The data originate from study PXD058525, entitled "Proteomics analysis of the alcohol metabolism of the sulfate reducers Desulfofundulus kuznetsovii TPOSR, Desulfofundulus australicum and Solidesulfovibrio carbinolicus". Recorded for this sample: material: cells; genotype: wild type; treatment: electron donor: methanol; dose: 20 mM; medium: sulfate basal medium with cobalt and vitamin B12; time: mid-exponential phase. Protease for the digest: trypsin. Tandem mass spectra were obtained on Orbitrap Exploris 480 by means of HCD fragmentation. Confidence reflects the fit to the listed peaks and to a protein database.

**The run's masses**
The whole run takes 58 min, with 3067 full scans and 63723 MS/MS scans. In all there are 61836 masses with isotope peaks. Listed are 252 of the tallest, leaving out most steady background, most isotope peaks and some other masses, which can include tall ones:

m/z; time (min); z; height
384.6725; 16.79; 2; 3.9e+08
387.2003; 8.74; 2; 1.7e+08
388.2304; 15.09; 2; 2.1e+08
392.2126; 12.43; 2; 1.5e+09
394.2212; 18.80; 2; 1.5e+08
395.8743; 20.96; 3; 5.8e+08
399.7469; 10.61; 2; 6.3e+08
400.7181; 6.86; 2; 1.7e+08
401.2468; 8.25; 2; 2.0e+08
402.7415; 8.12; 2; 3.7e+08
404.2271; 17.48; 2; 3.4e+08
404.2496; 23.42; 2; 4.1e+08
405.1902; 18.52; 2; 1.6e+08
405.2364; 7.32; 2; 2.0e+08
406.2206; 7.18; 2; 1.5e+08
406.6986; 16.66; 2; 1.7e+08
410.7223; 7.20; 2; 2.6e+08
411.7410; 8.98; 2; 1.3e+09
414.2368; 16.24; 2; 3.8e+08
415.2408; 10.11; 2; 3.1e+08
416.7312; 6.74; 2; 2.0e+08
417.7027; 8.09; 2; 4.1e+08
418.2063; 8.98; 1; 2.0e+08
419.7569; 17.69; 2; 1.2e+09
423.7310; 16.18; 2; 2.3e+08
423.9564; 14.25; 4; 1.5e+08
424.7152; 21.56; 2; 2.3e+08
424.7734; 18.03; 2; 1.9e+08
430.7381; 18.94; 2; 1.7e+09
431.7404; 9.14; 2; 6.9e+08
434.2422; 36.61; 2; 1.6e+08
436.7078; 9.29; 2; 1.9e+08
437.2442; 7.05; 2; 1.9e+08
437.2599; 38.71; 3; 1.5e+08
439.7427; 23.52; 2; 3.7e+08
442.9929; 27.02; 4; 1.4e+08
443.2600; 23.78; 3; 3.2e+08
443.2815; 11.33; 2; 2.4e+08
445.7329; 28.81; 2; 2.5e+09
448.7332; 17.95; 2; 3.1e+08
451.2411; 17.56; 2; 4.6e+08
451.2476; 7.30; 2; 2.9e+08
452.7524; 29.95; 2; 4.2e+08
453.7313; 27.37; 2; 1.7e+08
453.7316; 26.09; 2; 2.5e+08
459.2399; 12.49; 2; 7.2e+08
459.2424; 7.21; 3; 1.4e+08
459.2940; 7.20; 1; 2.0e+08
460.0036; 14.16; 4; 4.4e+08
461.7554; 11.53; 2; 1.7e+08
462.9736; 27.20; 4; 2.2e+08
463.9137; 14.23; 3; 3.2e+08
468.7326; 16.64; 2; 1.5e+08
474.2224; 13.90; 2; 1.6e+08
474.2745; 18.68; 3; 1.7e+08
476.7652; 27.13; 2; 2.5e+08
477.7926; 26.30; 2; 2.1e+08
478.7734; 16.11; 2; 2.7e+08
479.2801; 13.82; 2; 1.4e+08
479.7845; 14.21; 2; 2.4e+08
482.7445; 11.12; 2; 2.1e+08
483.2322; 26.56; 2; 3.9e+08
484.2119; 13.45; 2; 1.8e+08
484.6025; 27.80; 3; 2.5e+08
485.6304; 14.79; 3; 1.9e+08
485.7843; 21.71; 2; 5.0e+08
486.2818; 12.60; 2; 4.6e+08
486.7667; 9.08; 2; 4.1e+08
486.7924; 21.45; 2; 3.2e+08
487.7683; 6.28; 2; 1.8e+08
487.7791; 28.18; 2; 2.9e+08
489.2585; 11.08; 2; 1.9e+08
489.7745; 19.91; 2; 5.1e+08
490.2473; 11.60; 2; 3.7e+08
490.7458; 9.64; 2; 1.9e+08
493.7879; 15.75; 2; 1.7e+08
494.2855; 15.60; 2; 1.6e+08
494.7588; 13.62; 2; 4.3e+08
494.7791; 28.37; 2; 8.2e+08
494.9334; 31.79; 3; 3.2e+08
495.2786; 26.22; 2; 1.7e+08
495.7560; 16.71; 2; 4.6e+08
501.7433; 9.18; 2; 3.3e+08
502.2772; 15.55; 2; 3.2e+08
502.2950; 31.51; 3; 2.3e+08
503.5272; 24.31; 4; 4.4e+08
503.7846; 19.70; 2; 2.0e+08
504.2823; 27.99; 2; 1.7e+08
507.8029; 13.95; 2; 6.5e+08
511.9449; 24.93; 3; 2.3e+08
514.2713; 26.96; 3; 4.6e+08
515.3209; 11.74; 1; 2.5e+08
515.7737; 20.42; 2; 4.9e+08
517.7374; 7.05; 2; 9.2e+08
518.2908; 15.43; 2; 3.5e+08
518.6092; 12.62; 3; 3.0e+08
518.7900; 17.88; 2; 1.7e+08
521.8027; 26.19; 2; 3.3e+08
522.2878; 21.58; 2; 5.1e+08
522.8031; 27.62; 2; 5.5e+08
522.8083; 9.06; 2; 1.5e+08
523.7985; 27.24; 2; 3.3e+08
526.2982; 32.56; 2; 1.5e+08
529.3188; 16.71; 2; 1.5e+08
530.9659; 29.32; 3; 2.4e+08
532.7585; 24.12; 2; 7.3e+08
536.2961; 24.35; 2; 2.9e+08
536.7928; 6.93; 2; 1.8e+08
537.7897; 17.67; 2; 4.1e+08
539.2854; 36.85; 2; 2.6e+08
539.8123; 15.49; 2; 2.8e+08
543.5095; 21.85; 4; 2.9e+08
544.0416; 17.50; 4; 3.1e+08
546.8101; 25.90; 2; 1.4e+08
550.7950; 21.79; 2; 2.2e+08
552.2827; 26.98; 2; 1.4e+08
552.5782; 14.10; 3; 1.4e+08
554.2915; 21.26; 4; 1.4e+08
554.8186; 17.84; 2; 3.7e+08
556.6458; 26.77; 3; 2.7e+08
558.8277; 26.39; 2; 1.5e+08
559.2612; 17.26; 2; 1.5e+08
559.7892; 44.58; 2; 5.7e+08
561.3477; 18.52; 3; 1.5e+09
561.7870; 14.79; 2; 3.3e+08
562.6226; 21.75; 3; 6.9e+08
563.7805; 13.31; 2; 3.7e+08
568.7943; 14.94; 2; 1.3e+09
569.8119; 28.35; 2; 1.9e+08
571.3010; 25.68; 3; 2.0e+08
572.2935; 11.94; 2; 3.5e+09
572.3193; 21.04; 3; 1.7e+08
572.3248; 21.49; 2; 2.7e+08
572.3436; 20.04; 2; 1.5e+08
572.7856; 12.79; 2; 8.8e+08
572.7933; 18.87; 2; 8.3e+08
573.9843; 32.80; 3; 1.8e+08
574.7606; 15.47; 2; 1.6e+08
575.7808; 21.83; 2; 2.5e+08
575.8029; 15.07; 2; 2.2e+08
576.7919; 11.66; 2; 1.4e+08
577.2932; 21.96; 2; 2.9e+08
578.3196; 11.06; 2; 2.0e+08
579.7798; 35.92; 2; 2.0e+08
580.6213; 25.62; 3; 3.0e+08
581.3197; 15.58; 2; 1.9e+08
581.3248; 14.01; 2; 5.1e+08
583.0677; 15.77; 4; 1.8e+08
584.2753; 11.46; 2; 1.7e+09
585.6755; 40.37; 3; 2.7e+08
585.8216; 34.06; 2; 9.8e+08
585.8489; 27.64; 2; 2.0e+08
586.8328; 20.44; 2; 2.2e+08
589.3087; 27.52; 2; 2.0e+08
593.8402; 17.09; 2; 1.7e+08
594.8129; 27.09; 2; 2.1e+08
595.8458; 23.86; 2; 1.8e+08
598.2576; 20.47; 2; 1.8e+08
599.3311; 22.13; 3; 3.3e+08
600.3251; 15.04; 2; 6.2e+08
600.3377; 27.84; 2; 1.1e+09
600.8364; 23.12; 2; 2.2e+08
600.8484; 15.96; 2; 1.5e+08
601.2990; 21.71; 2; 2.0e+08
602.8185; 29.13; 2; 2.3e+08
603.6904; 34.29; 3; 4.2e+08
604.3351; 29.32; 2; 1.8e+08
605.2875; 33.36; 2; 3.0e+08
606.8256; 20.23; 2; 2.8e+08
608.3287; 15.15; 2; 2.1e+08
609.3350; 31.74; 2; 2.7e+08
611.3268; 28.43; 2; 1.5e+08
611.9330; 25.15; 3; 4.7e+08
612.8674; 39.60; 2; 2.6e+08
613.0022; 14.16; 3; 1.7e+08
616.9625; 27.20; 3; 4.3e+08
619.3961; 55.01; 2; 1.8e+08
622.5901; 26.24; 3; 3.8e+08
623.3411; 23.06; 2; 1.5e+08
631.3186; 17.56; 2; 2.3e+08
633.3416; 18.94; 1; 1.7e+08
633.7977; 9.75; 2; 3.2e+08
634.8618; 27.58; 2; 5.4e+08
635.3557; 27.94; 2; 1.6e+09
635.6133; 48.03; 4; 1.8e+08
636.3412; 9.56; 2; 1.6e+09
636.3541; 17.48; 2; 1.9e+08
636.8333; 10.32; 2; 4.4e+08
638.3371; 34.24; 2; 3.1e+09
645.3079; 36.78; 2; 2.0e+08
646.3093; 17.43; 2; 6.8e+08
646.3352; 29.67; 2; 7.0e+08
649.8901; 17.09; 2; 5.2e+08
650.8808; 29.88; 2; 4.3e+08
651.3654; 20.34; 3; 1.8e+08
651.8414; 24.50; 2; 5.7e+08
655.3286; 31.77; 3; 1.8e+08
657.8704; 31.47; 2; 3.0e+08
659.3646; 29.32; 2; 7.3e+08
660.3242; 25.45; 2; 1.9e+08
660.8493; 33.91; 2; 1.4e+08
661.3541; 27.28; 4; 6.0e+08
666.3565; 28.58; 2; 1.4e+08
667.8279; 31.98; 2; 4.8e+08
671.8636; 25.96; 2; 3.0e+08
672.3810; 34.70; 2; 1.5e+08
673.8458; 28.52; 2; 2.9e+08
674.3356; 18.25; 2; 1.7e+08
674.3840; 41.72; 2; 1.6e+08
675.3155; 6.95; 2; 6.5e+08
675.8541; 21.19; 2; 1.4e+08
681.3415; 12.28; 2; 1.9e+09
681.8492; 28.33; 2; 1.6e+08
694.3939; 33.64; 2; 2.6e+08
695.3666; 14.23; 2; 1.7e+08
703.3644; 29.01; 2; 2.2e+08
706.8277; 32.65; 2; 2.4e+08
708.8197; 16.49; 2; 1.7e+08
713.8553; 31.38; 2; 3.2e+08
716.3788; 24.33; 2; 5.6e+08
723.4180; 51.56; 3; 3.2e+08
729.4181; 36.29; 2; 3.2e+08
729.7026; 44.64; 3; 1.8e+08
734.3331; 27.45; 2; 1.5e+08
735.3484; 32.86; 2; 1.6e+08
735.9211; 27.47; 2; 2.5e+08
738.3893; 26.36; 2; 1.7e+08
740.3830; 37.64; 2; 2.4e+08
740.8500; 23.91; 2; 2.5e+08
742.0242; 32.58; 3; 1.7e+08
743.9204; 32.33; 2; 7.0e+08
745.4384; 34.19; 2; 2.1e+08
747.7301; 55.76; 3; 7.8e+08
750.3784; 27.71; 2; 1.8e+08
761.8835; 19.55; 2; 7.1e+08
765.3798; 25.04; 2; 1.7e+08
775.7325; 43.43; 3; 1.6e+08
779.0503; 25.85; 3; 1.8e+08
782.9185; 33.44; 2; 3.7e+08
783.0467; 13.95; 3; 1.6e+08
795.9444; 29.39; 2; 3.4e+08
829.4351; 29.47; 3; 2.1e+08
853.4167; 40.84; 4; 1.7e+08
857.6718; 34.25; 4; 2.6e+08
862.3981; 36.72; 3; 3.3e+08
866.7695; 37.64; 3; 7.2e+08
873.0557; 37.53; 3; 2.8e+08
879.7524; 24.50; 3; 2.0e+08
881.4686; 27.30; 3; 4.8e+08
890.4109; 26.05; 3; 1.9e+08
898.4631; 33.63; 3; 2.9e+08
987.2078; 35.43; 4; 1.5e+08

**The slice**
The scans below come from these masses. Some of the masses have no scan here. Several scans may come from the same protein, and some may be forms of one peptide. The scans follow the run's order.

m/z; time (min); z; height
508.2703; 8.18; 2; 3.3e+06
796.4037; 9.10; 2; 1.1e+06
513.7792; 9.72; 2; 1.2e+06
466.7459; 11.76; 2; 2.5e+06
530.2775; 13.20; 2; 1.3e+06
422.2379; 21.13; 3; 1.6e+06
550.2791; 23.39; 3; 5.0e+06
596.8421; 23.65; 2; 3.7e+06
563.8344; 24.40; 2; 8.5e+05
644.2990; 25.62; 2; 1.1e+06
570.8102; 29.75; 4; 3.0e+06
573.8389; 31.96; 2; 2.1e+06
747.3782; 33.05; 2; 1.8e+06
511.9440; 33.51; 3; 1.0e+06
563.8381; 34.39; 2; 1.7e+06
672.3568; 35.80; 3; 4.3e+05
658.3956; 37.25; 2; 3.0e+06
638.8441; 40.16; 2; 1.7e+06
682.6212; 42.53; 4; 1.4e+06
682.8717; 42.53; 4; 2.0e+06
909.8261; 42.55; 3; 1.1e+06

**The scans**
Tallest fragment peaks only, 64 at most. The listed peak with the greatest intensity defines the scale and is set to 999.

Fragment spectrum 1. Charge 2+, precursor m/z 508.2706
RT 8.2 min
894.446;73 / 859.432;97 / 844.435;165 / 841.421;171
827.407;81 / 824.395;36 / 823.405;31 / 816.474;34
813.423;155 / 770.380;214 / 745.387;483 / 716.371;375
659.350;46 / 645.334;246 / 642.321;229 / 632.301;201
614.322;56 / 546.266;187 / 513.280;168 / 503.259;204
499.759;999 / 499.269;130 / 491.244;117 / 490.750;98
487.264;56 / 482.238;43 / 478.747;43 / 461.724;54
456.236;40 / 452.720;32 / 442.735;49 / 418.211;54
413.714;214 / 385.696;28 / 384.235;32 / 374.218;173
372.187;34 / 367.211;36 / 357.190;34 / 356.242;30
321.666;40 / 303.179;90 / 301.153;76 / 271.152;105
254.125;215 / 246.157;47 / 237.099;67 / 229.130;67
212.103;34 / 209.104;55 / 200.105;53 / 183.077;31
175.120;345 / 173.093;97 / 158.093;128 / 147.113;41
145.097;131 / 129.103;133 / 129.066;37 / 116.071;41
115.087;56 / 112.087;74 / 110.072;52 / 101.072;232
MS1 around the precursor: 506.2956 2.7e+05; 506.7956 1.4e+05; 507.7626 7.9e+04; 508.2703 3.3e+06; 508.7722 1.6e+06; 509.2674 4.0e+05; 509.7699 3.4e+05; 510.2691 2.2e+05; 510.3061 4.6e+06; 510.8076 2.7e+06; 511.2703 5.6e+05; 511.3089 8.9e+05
Proposed sequence: NRLEEQAR
Posterior probability: 0.99
Close rivals: nothing close
Protein: histidine kinase (C3Y92_04730, A0A4P6HJF2, Solidesulfovibrio carbinolicus)
Peak labels: Imm-Q 101.072; Imm-R-NH3 112.087; y1-NH3 158.093; y1 175.120; QA internal 200.105; y2-NH3 229.130; y2 246.157; b2-NH3 254.125; b2 271.152; b5++ 321.666; a3 356.242; y3-NH3 357.190; b3-NH3 367.211; y3 374.218; b3 384.235; b6++ 385.696; y7-NH3++ 442.735; precursor-H2O++ 499.269; precursor-NH3++ 499.759; y4 503.259; b4 513.280; y5 632.301; b5 642.321; y6 745.387; b6 770.380; a7 813.423; b7-H2O 823.405; b7-NH3 824.395; b7 841.421

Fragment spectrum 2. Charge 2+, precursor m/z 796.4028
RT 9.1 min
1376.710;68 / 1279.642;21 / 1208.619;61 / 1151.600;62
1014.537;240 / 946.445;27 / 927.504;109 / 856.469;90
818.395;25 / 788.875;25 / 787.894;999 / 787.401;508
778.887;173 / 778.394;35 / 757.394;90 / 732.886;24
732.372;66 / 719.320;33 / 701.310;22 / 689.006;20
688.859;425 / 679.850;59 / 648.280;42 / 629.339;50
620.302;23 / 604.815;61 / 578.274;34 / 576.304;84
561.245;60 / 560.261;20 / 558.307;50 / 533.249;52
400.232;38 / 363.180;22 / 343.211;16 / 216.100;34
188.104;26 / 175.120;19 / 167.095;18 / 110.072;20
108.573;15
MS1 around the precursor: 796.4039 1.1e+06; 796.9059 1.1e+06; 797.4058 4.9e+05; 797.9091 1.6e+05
Proposed sequence: QSPAGHSAVQASAGPAR
Posterior probability: 0.99
Close rivals: nothing close
Protein: histidine kinase (C3Y92_04730, A0A4P6HJF2, Solidesulfovibrio carbinolicus)
Peak labels: Imm-H 110.072; y1 175.120; a2 188.104; b2 216.100; y3 343.211; PAGH internal 363.180; y4 400.232; y6 558.307; b6-H2O 560.261; b6-NH3 561.245; y12++ 576.304; b6 578.274; y13++ 604.815; y7 629.339; b7-NH3 648.280; y15-H2O++ 679.850; y15++ 688.859; b8-NH3 719.320; y16++ 732.372; y8 757.394; precursor-H2O++ 787.401; precursor-NH3++ 787.894; y9 856.469; y10 927.504; b10-NH3 946.445; y11 1014.537; y12 1151.600; y13 1208.619; y15 1376.710

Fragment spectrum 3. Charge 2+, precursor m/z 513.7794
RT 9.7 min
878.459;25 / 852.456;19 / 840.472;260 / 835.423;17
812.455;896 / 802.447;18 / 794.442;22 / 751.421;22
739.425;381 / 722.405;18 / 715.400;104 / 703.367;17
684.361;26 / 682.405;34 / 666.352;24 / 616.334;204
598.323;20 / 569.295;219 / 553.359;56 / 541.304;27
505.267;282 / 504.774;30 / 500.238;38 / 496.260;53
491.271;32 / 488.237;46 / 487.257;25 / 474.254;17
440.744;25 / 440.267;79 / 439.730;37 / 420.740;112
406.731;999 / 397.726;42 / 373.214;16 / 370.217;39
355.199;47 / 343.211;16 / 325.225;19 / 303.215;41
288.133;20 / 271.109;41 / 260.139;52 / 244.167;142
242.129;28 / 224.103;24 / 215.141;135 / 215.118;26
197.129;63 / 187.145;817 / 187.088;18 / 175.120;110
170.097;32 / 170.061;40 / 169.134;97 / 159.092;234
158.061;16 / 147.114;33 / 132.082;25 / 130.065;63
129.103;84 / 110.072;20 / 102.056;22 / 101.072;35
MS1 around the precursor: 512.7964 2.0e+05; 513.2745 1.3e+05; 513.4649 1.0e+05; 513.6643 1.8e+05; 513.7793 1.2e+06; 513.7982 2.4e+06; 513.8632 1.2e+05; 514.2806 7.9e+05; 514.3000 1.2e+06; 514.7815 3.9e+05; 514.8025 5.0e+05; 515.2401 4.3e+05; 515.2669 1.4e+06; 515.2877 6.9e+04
Proposed sequence: WTGELHKR
Posterior probability: 0.99
Close rivals: nothing close
Protein: histidine kinase (C3Y92_04730, A0A4P6HJF2, Solidesulfovibrio carbinolicus)
Peak labels: Imm-E 102.056; Imm-H 110.072; Imm-W 159.092; y1 175.120; a2 260.139; b2 288.133; y2 303.215; y6++ 370.217; y7++ 420.740; precursor-H2O++ 504.774; precursor-NH3++ 505.267; y4 553.359; y5 682.405; y6-NH3 722.405; y6 739.425; y7 840.472

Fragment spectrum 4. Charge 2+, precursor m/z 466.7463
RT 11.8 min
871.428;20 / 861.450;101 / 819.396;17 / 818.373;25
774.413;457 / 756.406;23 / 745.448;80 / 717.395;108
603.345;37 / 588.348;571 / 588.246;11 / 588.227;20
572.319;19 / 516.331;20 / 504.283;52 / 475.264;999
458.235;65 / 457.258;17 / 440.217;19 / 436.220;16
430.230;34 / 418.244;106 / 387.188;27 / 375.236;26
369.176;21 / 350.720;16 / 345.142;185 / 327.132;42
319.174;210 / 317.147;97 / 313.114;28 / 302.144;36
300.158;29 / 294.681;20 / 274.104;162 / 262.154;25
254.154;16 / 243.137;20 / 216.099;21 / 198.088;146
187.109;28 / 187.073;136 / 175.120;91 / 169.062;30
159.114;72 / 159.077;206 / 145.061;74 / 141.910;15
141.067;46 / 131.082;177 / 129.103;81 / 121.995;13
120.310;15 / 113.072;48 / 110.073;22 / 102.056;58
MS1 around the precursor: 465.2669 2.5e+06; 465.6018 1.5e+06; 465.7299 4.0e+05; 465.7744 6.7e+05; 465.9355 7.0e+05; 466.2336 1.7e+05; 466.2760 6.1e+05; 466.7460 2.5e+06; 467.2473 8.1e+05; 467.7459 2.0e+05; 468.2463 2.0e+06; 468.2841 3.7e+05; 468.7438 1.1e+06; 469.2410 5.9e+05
Proposed sequence: ASGEIGVGSR
Posterior probability: 0.99
Close rivals: nothing close
Protein: histidine kinase (C3Y92_04730, A0A4P6HJF2, Solidesulfovibrio carbinolicus)
Peak labels: Imm-E 102.056; a2 131.082; b2-H2O 141.067; SG internal 145.061; b2 159.077; GE-H2O internal 169.062; y1 175.120; GE internal 187.073; b3-H2O 198.088; b3 216.099; EI internal 243.137; y2 262.154; SGE internal 274.104; y6++ 294.681; GEI internal 300.158; y3-NH3 302.144; a4 317.147; y3 319.174; b4-H2O 327.132; b4 345.142; SGEI internal 387.188; y4 418.244; b5-H2O 440.217; y5-H2O 457.258; precursor-NH3++ 458.235; y5 475.264; y6 588.348; y7 717.395; y8-H2O 756.406; y8 774.413; y9 861.450

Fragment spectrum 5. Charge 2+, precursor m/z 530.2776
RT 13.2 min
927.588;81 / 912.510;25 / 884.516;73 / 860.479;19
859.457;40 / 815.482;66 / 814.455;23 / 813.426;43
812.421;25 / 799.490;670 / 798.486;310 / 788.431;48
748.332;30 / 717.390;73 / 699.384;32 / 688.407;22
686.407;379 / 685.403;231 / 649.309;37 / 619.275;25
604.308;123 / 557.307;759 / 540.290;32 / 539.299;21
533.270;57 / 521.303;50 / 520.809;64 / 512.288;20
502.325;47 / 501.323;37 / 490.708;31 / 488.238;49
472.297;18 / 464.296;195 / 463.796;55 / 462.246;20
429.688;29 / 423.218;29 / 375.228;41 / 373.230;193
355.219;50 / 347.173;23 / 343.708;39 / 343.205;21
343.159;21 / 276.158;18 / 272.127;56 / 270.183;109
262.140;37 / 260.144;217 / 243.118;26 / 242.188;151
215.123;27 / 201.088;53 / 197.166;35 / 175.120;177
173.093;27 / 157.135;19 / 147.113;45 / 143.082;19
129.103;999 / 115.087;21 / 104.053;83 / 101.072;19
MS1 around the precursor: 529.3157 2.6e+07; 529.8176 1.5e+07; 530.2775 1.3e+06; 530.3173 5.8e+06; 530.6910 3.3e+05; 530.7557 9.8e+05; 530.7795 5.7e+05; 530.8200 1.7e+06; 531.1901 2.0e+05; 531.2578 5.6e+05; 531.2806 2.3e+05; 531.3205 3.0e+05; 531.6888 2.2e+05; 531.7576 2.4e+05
Proposed sequence: AEAALAASEAR
Posterior probability: 0.90
Close rivals: nothing close
Protein: histidine kinase (C3Y92_04730, A0A4P6HJF2, Solidesulfovibrio carbinolicus)
Peak labels: a2 173.093; y1 175.120; b2 201.088; b3 272.127; b4 343.159; y5 533.270; y6 604.308; y7-H2O 699.384; y7 717.390; y8 788.431; y9 859.457
Probable co-eluting peptide: MKLKPLGDR [z=2] - b2 260.144; b3 373.230; b4 501.323; y5 557.307; y6 685.403; y7 798.486

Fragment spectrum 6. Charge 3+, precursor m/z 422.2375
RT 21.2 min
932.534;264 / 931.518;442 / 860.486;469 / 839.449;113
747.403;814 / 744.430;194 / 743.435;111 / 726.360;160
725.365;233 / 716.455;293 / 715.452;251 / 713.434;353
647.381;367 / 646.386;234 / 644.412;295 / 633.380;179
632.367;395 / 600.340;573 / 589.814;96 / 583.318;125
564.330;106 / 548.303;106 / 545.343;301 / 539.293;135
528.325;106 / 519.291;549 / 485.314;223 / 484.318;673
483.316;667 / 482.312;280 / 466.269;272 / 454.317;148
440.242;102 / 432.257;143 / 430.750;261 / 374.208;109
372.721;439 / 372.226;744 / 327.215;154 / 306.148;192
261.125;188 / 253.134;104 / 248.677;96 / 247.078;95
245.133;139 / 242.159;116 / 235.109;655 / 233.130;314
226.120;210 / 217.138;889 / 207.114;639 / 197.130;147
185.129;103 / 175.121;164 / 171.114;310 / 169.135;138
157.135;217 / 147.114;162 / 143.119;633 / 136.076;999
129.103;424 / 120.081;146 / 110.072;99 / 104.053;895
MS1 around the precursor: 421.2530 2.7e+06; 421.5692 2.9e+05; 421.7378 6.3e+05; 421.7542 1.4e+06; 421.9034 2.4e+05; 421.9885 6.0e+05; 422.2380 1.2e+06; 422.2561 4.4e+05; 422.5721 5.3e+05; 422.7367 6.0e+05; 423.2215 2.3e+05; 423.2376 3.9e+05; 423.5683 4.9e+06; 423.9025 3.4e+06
Proposed sequence: VAYALDISERK
Posterior probability: 0.99
Close rivals: nothing close
Protein: histidine kinase (C3Y92_04730, A0A4P6HJF2, Solidesulfovibrio carbinolicus)
Peak labels: y1-H2O 129.103; Imm-Y 136.076; a2 143.119; y1 147.114; b2 171.114; AYA internal 306.148; y6++ 374.208; y7++ 430.750; y3 432.257; y8++ 466.269; y4 519.291; y9-NH3++ 539.293; y10++ 583.318; y5 632.367; y6 747.403; y7 860.486; y8 931.518
Probable co-eluting peptide: LGRVPEADMAVIREK [z=4] - b3 327.215; y4 545.343; y5 644.412; y6 715.452

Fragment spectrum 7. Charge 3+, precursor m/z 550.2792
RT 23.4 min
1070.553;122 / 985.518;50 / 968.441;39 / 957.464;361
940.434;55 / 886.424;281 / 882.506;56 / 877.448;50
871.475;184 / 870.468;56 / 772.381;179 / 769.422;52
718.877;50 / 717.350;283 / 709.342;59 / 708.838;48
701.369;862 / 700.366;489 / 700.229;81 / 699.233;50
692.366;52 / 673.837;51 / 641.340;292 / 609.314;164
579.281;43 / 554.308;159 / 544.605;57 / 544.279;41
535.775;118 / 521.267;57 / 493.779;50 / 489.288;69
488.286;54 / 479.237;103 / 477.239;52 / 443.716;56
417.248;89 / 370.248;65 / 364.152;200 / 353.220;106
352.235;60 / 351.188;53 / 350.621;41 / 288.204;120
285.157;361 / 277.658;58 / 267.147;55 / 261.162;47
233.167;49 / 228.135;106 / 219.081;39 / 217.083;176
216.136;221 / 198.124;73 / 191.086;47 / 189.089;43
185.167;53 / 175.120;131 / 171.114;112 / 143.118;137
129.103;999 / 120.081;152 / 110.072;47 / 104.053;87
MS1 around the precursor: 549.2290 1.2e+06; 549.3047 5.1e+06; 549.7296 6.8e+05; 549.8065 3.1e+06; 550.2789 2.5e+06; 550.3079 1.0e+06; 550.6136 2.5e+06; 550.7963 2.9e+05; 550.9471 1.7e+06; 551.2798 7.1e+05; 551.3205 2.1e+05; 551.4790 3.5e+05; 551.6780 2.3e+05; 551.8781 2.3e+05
Proposed sequence: SKSEFLANMSHEIR
Posterior probability: 0.99
Close rivals: nothing close
Protein: histidine kinase (C3Y92_04730, A0A4P6HJF2, Solidesulfovibrio carbinolicus)
Peak labels: Imm-M 104.053; Imm-H 110.072; Imm-F 120.081; y1 175.120; SE-CO internal 189.089; MS-CO internal 191.086; b2-H2O 198.124; b2 216.136; SE internal 217.083; MS internal 219.081; FL-CO internal 233.167; FL internal 261.162; y4++ 277.658; b3-H2O 285.157; y2 288.204; SEF internal 364.152; y3 417.248; y7++ 443.716; SEFL internal 477.239; y8++ 479.237; y13+++ 521.267; y9++ 535.775; precursor-H2O+++ 544.279; precursor-NH3+++ 544.605; y4 554.308; b5 579.281; y10++ 609.314; y5 641.340; y11++ 673.837; b6 692.366; y12-NH3++ 708.838; y12-NH3++ isotope 709.342; y12++ 717.350; y6 772.381; b8 877.448; y7 886.424; y8-NH3 940.434; y8 957.464; y9 1070.553

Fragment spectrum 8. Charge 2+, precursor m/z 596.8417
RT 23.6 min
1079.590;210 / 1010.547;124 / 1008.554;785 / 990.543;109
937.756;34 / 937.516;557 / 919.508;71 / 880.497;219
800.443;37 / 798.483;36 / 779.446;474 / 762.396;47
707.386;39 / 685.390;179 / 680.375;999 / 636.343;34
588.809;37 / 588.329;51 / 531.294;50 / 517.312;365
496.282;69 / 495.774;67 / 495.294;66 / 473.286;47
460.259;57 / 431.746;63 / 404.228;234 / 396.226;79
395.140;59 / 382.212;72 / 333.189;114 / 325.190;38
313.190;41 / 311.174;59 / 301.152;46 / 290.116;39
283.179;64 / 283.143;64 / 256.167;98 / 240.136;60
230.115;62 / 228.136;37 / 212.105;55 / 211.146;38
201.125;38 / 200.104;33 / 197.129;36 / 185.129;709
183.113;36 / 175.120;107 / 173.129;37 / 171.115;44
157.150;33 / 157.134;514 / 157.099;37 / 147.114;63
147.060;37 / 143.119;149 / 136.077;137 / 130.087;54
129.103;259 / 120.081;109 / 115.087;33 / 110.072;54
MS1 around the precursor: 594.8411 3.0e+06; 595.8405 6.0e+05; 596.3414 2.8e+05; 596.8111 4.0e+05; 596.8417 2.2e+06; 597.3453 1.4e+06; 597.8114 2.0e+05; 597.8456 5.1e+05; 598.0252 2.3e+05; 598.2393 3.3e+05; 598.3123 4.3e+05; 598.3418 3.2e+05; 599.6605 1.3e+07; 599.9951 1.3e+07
Proposed sequence: LAAGTVYLASAR
Posterior probability: 0.99
Close rivals: nothing close
Protein: histidine kinase (C3Y92_04730, A0A4P6HJF2, Solidesulfovibrio carbinolicus)
Peak labels: Imm-Y 136.077; a2 157.134; TV-CO internal 173.129; y1 175.120; TV-H2O internal 183.113; b2 185.129; AAG internal 200.104; TV internal 201.125; AGT-H2O internal 212.105; AGT internal 230.115; b3 256.167; AAGT internal 301.152; b4 313.190; y3 333.189; b5-H2O 396.226; y4 404.228; y8-H2O++ 431.746; y9-H2O++ 460.259; b6-H2O 495.294; y10-H2O++ 495.774; y5 517.312; y11-H2O++ 531.294; precursor-NH3++ 588.329; y6 680.375; y7 779.446; y8 880.497; y9-H2O 919.508; y9 937.516; y10-H2O 990.543; y10 1008.554; y11 1079.590

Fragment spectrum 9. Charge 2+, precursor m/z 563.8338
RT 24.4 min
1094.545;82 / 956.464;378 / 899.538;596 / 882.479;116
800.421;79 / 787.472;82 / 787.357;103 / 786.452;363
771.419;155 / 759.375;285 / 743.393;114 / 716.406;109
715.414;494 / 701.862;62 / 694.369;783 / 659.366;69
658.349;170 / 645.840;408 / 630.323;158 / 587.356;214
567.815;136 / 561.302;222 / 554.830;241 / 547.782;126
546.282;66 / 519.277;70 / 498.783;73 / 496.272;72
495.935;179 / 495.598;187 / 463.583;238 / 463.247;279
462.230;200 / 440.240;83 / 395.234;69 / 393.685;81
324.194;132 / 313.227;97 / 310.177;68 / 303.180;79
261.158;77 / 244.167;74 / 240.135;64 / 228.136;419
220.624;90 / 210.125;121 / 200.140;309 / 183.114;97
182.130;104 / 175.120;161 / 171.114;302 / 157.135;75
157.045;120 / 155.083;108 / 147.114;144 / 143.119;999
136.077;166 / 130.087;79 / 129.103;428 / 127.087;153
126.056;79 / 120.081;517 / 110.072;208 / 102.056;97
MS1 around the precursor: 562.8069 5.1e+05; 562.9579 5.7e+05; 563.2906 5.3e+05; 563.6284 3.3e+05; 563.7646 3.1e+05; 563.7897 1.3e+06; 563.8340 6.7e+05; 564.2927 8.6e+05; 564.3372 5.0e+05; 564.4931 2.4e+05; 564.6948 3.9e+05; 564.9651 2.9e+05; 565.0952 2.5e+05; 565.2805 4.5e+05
Proposed sequence: QVLAGAGIIER
Posterior probability: 0.90
Close rivals: nothing close
Protein: histidine kinase (C3Y92_04730, A0A4P6HJF2, Solidesulfovibrio carbinolicus)
Peak labels: Imm-E 102.056; y1 175.120; a2 200.140; b2-H2O 210.125; b2 228.136; a3 313.227; b3-NH3 324.194; b4-NH3 395.234; precursor-H2O++ 554.830; y5 587.356; y7 715.414; y8 786.452; y9 899.538

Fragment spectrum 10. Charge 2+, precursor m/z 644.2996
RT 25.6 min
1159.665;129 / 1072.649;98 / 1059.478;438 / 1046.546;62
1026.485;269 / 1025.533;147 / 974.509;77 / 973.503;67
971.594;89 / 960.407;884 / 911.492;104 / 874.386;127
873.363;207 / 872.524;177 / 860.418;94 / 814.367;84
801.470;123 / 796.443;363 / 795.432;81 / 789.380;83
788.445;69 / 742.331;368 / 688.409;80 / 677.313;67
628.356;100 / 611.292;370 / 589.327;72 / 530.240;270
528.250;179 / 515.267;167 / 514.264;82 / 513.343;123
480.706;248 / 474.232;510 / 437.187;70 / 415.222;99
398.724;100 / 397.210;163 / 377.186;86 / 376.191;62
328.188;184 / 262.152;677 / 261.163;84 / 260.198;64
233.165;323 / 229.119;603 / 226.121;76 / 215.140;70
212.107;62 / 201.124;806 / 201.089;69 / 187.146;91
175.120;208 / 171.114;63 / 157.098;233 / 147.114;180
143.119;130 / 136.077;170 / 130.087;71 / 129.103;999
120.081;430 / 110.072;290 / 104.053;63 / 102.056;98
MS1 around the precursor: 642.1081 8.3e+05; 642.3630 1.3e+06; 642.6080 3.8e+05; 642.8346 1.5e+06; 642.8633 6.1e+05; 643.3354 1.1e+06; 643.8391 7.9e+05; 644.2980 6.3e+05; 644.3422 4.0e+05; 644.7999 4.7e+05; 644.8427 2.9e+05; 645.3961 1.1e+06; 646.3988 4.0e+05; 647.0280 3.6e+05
Proposed sequence: DIVSMMHPDSR
Posterior probability: 0.99
Close rivals: nothing close
Protein: histidine kinase (C3Y92_04730, A0A4P6HJF2, Solidesulfovibrio carbinolicus)
Peak labels: Imm-M 104.053; Imm-H 110.072; y1 175.120; a2 201.124; b2 229.119; y2 262.152; b3 328.188; b4-H2O 397.210; b4 415.222; y7++ 437.187; y4 474.232; y8++ 480.706; b5-H2O 528.250; y9++ 530.240; y5 611.292; y6 742.331; b7 814.367; y8 960.407; y9 1059.478

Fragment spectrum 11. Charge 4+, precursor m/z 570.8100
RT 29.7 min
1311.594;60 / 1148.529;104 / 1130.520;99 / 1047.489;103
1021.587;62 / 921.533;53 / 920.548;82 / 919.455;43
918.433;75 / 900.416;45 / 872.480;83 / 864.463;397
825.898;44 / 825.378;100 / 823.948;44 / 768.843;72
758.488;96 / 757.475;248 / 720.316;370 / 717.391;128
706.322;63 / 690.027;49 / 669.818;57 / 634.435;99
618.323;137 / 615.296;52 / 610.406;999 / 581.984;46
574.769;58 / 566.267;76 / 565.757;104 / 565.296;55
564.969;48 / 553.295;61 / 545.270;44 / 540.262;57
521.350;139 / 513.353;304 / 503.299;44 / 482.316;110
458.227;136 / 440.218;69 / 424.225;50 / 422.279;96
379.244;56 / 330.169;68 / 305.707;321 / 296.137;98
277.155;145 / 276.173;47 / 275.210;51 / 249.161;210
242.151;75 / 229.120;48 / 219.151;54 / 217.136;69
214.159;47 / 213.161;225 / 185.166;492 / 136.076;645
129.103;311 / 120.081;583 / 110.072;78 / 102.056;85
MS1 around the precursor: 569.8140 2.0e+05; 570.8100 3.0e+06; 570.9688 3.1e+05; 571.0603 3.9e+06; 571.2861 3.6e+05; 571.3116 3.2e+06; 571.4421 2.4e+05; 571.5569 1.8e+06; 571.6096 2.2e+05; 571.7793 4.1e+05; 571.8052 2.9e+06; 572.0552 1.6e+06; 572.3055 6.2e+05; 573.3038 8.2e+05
Proposed sequence: IVETGRPETFETYFPPLRK
Posterior probability: 0.90
Close rivals: nothing close
Protein: histidine kinase (C3Y92_04730, A0A4P6HJF2, Solidesulfovibrio carbinolicus)
Peak labels: Imm-E 102.056; Imm-F 120.081; y1-H2O 129.103; Imm-Y 136.076; a2 185.166; b2 213.161; VE internal 229.120; y5++ 305.707; VET internal 330.169; y6++ 379.244; y4 513.353; y5 610.406; y17+++ 690.027; y6 757.475; b8-H2O 864.463; y7 920.548; y8 1021.587

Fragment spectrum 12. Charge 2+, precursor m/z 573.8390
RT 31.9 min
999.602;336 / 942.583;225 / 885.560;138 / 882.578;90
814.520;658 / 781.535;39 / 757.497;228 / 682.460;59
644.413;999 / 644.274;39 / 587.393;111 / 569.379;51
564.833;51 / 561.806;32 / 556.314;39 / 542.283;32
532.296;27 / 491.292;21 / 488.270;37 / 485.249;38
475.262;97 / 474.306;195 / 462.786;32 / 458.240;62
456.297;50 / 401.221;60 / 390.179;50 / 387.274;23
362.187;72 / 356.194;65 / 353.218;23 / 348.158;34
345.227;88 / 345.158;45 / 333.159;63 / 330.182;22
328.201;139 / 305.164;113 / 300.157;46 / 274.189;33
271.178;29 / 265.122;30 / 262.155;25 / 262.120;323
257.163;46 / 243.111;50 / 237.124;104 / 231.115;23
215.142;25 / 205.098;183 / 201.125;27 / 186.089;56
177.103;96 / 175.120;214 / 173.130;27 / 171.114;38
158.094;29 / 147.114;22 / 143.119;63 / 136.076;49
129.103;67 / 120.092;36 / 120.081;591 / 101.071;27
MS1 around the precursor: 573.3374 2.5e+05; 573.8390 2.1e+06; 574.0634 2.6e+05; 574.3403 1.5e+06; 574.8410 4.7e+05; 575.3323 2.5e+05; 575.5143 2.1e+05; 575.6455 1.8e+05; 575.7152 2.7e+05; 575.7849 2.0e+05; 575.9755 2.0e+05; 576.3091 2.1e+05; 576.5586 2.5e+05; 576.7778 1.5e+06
Proposed sequence: FGGAGLGLSIVR
Posterior probability: 0.99
Close rivals: nothing close
Protein: histidine kinase (C3Y92_04730, A0A4P6HJF2, Solidesulfovibrio carbinolicus)
Peak labels: Imm-F 120.081; GL-CO internal 143.119; y1-NH3 158.094; GL internal 171.114; LS-CO internal 173.130; y1 175.120; a2 177.103; GGA internal 186.089; LS internal 201.125; b2 205.098; GGAG internal 243.111; y2-NH3 257.163; b3 262.120; y2 274.189; a4 305.164; b4 333.159; a5 362.187; y3 387.274; b5 390.179; y4-H2O 456.297; y10-H2O++ 462.786; y4 474.306; b6-H2O 485.249; precursor-H2O++ 564.833; y5-H2O 569.379; y5 587.393; y6 644.413; y7 757.497; y8 814.520; y9 885.560; y10 942.583; y11 999.602

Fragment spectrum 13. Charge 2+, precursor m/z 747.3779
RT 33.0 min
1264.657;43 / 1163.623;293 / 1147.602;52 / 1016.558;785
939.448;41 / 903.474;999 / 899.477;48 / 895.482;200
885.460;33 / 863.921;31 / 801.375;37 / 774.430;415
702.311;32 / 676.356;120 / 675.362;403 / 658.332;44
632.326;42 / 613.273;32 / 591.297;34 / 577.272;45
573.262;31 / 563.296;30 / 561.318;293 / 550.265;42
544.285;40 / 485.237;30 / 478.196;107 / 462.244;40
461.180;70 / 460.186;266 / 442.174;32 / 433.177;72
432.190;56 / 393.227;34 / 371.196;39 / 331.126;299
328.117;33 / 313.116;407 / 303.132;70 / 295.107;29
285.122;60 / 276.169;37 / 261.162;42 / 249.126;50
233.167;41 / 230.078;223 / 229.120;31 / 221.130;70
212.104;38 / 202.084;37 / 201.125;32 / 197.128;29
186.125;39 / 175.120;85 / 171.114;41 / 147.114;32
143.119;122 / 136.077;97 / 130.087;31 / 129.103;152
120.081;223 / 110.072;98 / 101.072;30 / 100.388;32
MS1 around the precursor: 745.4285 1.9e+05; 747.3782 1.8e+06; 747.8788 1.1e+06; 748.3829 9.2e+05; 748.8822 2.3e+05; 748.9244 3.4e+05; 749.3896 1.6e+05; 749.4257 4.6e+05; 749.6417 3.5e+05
Proposed sequence: DNTFIEVNPAFAR
Posterior probability: 0.99
Close rivals: nothing close
Protein: histidine kinase (C3Y92_04730, A0A4P6HJF2, Solidesulfovibrio carbinolicus)
Peak labels: Imm-F 120.081; y1 175.120; EV-CO internal 201.125; a2 202.084; NP internal 212.104; TF-CO internal 221.130; EV internal 229.120; b2 230.078; FI-CO internal 233.167; TF internal 249.126; FI internal 261.162; a3 303.132; b3-H2O 313.116; b3 331.126; y3 393.227; b4-H2O 460.186; b4 478.196; y5 561.318; y6-NH3 658.332; y6 675.362; b6-H2O 702.311; y7 774.430; b7-H2O 801.375; y8-H2O 885.460; y8 903.474; y9 1016.558; y10 1163.623

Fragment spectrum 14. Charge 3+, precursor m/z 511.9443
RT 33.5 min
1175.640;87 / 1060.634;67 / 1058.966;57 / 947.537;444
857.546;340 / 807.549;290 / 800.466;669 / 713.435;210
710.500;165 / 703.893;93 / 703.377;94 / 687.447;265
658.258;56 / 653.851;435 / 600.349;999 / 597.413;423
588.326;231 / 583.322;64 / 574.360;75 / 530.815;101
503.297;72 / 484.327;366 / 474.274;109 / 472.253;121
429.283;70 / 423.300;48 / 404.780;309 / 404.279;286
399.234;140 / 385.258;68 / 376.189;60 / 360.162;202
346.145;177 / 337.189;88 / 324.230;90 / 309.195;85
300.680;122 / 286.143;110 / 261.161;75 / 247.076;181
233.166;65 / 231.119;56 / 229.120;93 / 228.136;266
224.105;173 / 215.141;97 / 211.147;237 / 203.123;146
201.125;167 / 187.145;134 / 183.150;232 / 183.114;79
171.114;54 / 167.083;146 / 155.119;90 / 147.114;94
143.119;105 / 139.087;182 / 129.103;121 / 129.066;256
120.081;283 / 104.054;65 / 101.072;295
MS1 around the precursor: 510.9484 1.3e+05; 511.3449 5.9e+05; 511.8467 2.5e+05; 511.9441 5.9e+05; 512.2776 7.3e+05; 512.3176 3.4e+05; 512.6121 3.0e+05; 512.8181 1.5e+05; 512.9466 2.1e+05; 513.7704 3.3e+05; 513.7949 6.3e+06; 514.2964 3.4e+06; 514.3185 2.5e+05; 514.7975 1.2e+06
Proposed sequence: GAVMDLFSLPAREK
Posterior probability: 0.99
Close rivals: nothing close
Protein: histidine kinase (C3Y92_04730, A0A4P6HJF2, Solidesulfovibrio carbinolicus)
Peak labels: a2 101.072; Imm-M 104.054; Imm-F 120.081; b2 129.066; y1-H2O 129.103; AV-CO internal 143.119; y1 147.114; AV internal 171.114; SL-H2O internal 183.114; LP-CO internal 183.150; SL internal 201.125; VM-CO internal 203.123; LP internal 211.147; b3 228.136; DL internal 229.120; VM internal 231.119; LF-CO internal 233.166; MD internal 247.076; LF internal 261.161; y5++ 300.680; VMD internal 346.145; MDL internal 360.162; DLF internal 376.189; y8++ 474.274; y4 503.297; y9++ 530.815; y5-NH3 583.322; y10++ 588.326; y5 600.349; y11++ 653.851; y12++ 703.377; y6 713.435; y7 800.466; y8 947.537; y9 1060.634; y10 1175.640

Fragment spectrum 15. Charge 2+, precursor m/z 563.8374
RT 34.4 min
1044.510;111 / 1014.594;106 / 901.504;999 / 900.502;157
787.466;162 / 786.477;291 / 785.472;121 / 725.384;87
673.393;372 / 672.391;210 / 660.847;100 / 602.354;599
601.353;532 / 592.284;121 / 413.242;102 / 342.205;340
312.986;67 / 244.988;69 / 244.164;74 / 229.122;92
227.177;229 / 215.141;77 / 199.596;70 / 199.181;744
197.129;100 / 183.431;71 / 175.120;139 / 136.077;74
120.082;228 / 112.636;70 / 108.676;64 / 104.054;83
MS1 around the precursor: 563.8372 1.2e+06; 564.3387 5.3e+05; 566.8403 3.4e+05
Proposed sequence: LLDLAPVMVR
Posterior probability: 0.99
Close rivals: nothing close
Protein: histidine kinase (C3Y92_04730, A0A4P6HJF2, Solidesulfovibrio carbinolicus)
Peak labels: Imm-M 104.054; y1 175.120; a2 199.181; b2 227.177; b3 342.205; LDLA internal 413.242; y5 601.353; y6 672.391; y7 785.472; y8 900.502

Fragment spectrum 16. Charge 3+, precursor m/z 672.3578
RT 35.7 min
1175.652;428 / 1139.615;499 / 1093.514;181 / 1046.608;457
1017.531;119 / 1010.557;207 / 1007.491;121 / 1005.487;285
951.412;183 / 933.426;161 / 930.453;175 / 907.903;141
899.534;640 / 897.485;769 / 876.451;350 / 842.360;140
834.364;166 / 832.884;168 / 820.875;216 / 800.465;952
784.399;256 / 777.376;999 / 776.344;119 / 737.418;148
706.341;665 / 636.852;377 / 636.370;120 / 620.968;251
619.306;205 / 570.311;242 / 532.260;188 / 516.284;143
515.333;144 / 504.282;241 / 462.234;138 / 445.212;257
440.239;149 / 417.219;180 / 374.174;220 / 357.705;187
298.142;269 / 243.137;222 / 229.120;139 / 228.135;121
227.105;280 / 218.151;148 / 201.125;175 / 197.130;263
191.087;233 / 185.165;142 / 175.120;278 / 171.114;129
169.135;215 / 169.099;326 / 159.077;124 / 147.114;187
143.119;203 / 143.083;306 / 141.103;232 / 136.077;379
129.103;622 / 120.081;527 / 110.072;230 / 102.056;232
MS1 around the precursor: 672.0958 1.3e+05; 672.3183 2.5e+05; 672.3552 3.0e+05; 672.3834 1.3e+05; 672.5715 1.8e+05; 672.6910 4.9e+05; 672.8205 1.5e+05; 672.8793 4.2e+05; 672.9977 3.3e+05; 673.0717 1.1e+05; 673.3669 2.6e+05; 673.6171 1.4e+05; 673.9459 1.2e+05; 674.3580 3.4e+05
Proposed sequence: DAASRPVSILEVASDVTER
Posterior probability: 0.99
Close rivals: nothing close
Protein: histidine kinase (C3Y92_04730, A0A4P6HJF2, Solidesulfovibrio carbinolicus)
Peak labels: Imm-E 102.056; a2 159.077; y1 175.120; b9-H2O++ 440.239; y4 504.282; b11++ 570.311; y5 619.306; y6 706.341; y7 777.376; b8 784.399; y8 876.451; b9 897.485; y9 1005.487; b10 1010.557; b11 1139.615
Probable co-eluting peptide: APEFVEGVINLR [z=2] - b2 169.099; b3 298.142; b4 445.212; y4 515.333; y7 800.465; y8 899.534; y9 1046.608; y10 1175.652

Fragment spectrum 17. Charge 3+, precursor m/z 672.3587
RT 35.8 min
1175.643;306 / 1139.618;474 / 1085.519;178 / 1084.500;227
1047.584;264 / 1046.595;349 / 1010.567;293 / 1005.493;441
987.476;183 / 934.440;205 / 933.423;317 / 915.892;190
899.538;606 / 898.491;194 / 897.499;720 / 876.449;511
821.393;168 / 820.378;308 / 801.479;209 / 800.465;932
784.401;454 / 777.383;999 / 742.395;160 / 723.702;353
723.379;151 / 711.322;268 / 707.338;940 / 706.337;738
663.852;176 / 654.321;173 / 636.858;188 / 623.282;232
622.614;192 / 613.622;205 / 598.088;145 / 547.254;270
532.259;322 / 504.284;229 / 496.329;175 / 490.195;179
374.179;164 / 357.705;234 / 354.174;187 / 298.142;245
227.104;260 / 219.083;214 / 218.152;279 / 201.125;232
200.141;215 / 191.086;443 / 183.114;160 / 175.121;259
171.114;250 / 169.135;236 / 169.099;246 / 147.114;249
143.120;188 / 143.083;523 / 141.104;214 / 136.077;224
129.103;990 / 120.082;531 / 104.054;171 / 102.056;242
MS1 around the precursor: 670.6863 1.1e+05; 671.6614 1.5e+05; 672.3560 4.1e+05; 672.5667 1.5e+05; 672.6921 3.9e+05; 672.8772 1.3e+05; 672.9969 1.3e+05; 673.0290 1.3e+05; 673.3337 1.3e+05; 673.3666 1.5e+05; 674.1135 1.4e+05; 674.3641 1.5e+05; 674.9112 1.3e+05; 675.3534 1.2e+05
The same precursor as scan 16 and at about the same time. The peaks in common include scan 16's b10, b11, y1, y4, y6, y7, y8 and y9.
Proposed sequence: DAASRPVSILEVASDVTER
Posterior probability: 0.90
Close rivals: nothing close
Protein: histidine kinase (C3Y92_04730, A0A4P6HJF2, Solidesulfovibrio carbinolicus)
Peak labels: Imm-E 102.056; y1 175.121; y4 504.284; y6 706.337; y7 777.383; b8 784.401; y8 876.449; b9 897.499; y9-H2O 987.476; y9 1005.493; b10 1010.567; b11 1139.618

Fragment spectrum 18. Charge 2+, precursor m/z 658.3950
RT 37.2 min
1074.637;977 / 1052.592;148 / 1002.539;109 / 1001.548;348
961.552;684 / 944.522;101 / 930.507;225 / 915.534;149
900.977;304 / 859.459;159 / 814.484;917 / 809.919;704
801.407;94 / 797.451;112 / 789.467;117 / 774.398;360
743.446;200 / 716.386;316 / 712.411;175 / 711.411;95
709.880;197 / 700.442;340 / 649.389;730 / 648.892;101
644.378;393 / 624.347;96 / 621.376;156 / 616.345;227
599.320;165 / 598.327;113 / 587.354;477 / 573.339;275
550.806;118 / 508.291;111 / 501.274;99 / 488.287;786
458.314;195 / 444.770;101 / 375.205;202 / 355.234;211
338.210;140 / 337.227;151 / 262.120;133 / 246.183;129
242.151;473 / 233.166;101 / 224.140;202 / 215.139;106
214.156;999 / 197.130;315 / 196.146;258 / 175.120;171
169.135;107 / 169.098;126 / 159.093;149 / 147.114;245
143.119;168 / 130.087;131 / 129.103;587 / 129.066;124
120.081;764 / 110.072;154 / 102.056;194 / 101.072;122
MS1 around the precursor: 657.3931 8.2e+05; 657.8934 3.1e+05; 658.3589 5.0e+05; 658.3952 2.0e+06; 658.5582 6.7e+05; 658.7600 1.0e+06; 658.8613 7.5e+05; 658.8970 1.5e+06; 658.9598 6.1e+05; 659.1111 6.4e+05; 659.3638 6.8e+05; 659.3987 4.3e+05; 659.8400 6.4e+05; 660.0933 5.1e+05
Proposed sequence: QILFNLVGNAVK
Posterior probability: 0.99
Close rivals: nothing close
Protein: histidine kinase (C3Y92_04730, A0A4P6HJF2, Solidesulfovibrio carbinolicus)
Peak labels: a1 101.072; Imm-F 120.081; y1-H2O 129.103; y1-NH3 130.087; y1 147.114; a2 214.156; b2-H2O 224.140; b2 242.151; y2 246.183; FN internal 262.120; b3-H2O 337.227; b3-NH3 338.210; b3 355.234; LFN internal 375.205; y5 488.287; y6 587.354; b5-NH3 599.320; b5 616.345; precursor-H2O++ 649.389; y7 700.442; b6-NH3 712.411; y8-NH3 797.451; y8 814.484; y9-NH3 944.522; y9 961.552; b10-H2O 1052.592; y10 1074.637
Probable co-eluting peptide: LGEVLHDRVVGQDEAVTAVADAVLR [z=4] - y1 175.120; y4 458.314; y5 573.339; y6 644.378; y7 743.446; y9 915.534

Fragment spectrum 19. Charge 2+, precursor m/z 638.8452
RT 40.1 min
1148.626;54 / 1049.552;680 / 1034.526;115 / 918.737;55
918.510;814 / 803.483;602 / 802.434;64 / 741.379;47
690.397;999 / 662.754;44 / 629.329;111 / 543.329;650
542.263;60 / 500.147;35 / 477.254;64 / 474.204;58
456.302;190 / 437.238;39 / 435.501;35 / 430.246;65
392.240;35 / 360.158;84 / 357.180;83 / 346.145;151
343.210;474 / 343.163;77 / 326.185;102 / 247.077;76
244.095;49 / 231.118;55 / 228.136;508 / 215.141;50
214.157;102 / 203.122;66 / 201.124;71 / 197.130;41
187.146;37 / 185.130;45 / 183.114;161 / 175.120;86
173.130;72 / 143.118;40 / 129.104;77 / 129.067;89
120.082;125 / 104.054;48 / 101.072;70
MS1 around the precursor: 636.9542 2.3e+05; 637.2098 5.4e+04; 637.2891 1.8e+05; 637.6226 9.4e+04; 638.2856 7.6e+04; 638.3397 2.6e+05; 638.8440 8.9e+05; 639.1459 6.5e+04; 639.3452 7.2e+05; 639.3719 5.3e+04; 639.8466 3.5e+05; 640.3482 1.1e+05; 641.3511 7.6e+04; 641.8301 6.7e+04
Against scan 14, the neutral mass is about 257.14 Da lighter. The peaks in common include that scan's b2 and b3. Shifted by that mass: scan 14's y5 to 343.210 (y3 here), y7 to 543.329 (y5 here), y8 to 690.397 (y6 here), y9 to 803.483 (y7 here), y10 to 918.510 (y8 here).
Proposed sequence: GAVMDLFSLPAR
Posterior probability: 0.99
Close rivals: nothing close
Protein: histidine kinase (C3Y92_04730, A0A4P6HJF2, Solidesulfovibrio carbinolicus)
Peak labels: a2 101.072; Imm-M 104.054; Imm-F 120.082; b2 129.067; SL-CO internal 173.130; y1 175.120; SL-H2O internal 183.114; SL internal 201.124; VM-CO internal 203.122; b3 228.136; VM internal 231.118; MD internal 247.077; y3-NH3 326.185; y3 343.210; VMD internal 346.145; MDL internal 360.158; b5 474.204; y5 543.329; y6 690.397; y7 803.483; y8 918.510; y9 1049.552; y10 1148.626

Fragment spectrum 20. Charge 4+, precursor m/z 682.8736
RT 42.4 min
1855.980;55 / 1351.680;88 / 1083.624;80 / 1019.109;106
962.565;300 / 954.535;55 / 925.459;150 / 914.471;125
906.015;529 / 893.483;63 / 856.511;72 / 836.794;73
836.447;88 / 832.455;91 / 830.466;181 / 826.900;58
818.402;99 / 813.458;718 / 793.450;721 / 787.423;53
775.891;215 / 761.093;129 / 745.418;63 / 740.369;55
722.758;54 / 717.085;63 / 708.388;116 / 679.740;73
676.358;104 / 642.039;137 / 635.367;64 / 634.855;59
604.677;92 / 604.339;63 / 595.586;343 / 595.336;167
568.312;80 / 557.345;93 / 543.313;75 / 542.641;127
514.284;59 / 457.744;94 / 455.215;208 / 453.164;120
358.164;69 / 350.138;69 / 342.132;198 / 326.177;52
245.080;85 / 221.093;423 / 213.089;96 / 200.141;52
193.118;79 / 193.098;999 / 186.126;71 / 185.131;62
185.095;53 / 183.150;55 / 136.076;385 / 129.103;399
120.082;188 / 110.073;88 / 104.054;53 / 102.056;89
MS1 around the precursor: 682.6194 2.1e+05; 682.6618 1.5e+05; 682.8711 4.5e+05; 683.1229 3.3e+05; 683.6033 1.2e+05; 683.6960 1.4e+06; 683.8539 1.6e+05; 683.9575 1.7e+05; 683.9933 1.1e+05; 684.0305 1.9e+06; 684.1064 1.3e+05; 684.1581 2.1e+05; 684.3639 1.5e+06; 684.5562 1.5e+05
Proposed sequence: GYEPDELLGKPLFQLIPEEDRLR selected as M+1
Posterior probability: 0.99
Close rivals: nothing close
Protein: histidine kinase (C3Y92_04730, A0A4P6HJF2, Solidesulfovibrio carbinolicus)
Peak labels: Imm-E 102.056; Imm-F 120.082; Imm-Y 136.076; PD-CO internal 185.095; GK internal 186.126; a2 193.098; PD internal 213.089; b2 221.093; DE internal 245.080; EPD internal 342.132; b3 350.138; DEL internal 358.164; PDEL internal 455.215; y7++ 457.744; y8++ 514.284; y13+++ 542.641; y20++++ 595.336; y20++++ isotope 595.586; y15+++ 604.339; y15+++ isotope 604.677; y10++ 634.855; y16+++ 642.039; y17+++ 679.740; y11++ 708.388; y18+++ 722.758; y19+++ 761.093; y20+++ 793.450; y13++ 813.458; y21+++ 836.447; y15++ 906.015; y7 914.471; y16++ 962.565; y17++ 1019.109; y18++ 1083.624

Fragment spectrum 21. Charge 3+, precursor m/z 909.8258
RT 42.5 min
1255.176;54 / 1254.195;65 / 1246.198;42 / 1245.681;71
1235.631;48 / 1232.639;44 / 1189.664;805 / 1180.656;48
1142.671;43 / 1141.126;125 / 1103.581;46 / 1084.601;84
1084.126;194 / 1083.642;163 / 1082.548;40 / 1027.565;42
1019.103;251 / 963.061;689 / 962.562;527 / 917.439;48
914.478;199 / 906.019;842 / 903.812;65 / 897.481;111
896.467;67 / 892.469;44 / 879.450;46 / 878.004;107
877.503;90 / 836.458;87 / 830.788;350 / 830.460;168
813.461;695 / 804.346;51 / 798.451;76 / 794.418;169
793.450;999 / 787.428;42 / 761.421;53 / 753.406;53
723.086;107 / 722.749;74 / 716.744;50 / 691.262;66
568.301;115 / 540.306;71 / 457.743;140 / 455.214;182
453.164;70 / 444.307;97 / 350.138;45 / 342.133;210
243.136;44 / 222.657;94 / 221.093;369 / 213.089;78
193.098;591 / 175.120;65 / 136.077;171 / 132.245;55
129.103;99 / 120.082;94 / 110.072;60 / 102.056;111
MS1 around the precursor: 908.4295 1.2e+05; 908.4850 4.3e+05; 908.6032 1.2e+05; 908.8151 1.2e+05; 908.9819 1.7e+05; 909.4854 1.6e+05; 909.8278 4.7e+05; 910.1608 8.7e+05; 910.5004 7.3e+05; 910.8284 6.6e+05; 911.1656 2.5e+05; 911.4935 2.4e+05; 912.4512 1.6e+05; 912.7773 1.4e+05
Proposed sequence: GYEPDELLGKPLFQLIPEEDRLR
Posterior probability: 0.99
Close rivals: nothing close
Protein: histidine kinase (C3Y92_04730, A0A4P6HJF2, Solidesulfovibrio carbinolicus)
Peak labels: Imm-E 102.056; Imm-F 120.082; Imm-Y 136.077; y1 175.120; a2 193.098; PD internal 213.089; b2 221.093; y3++ 222.657; EL internal 243.136; EPD internal 342.133; b3 350.138; y3 444.307; PDEL internal 455.214; y7++ 457.743; PDELL internal 568.301; b6 691.262; y20+++ 793.450; b14++ 794.418; b7 804.346; y13++ 813.461; y21+++ 836.458; y14++ 877.503; y14++ isotope 878.004; y7-H2O 896.467; precursor-H2O+++ 903.812; y15++ 906.019; y7 914.478; b8 917.439; y16++ 962.562; y16++ isotope 963.061; y17++ 1019.103; y8 1027.565; y19++ 1141.126; y20-H2O++ 1180.656; y20++ 1189.664; y21-NH3++ 1245.681; y21++ 1254.195

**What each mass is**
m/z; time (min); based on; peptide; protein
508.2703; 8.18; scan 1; NRLEEQAR; histidine kinase (A0A4P6HJF2)
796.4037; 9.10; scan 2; QSPAGHSAVQASAGPAR; histidine kinase (A0A4P6HJF2)
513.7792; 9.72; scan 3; WTGELHKR; histidine kinase (A0A4P6HJF2)
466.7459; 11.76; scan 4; ASGEIGVGSR; histidine kinase (A0A4P6HJF2)
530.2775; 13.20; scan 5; AEAALAASEAR; histidine kinase (A0A4P6HJF2)
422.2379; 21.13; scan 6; VAYALDISERK; histidine kinase (A0A4P6HJF2)
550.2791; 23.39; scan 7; SKSEFLANMSHEIR; histidine kinase (A0A4P6HJF2)
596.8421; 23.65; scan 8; LAAGTVYLASAR; histidine kinase (A0A4P6HJF2)
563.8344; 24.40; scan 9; QVLAGAGIIER; histidine kinase (A0A4P6HJF2)
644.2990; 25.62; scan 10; DIVSMMHPDSR; histidine kinase (A0A4P6HJF2)
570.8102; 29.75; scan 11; IVETGRPETFETYFPPLRK; histidine kinase (A0A4P6HJF2)
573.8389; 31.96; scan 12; FGGAGLGLSIVR; histidine kinase (A0A4P6HJF2)
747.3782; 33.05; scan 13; DNTFIEVNPAFAR; histidine kinase (A0A4P6HJF2)
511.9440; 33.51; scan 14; GAVMDLFSLPAREK; histidine kinase (A0A4P6HJF2)
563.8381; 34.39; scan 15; LLDLAPVMVR; histidine kinase (A0A4P6HJF2)
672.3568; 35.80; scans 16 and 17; DAASRPVSILEVASDVTER; histidine kinase (A0A4P6HJF2)
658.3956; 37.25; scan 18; QILFNLVGNAVK; histidine kinase (A0A4P6HJF2)
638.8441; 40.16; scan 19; GAVMDLFSLPAR; histidine kinase (A0A4P6HJF2)
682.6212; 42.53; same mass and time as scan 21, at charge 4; GYEPDELLGKPLFQLIPEEDRLR; histidine kinase (A0A4P6HJF2)
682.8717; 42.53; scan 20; GYEPDELLGKPLFQLIPEEDRLR selected as M+1; histidine kinase (A0A4P6HJF2)
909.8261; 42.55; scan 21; GYEPDELLGKPLFQLIPEEDRLR; histidine kinase (A0A4P6HJF2)

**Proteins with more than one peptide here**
- Scans 1, 2, 3, 4, 5, 6, 7, 8, 9, 10, 11, 12, 13, 14, 15, 16, 17, 18, 19, 20 and 21: 19 peptides of histidine kinase (C3Y92_04730, A0A4P6HJF2, Solidesulfovibrio carbinolicus). These scans cover residues 77-88, 784-794, 862-871, 925-932, 950-976, 996-1008, 1011-1033, 1081-1091, 1160-1169, 1197-1207, 1278-1296, 1376-1386, 1645-1658, 1726-1739, 1764-1775, 1833-1844 and 1875-1891 of its 2024 residues.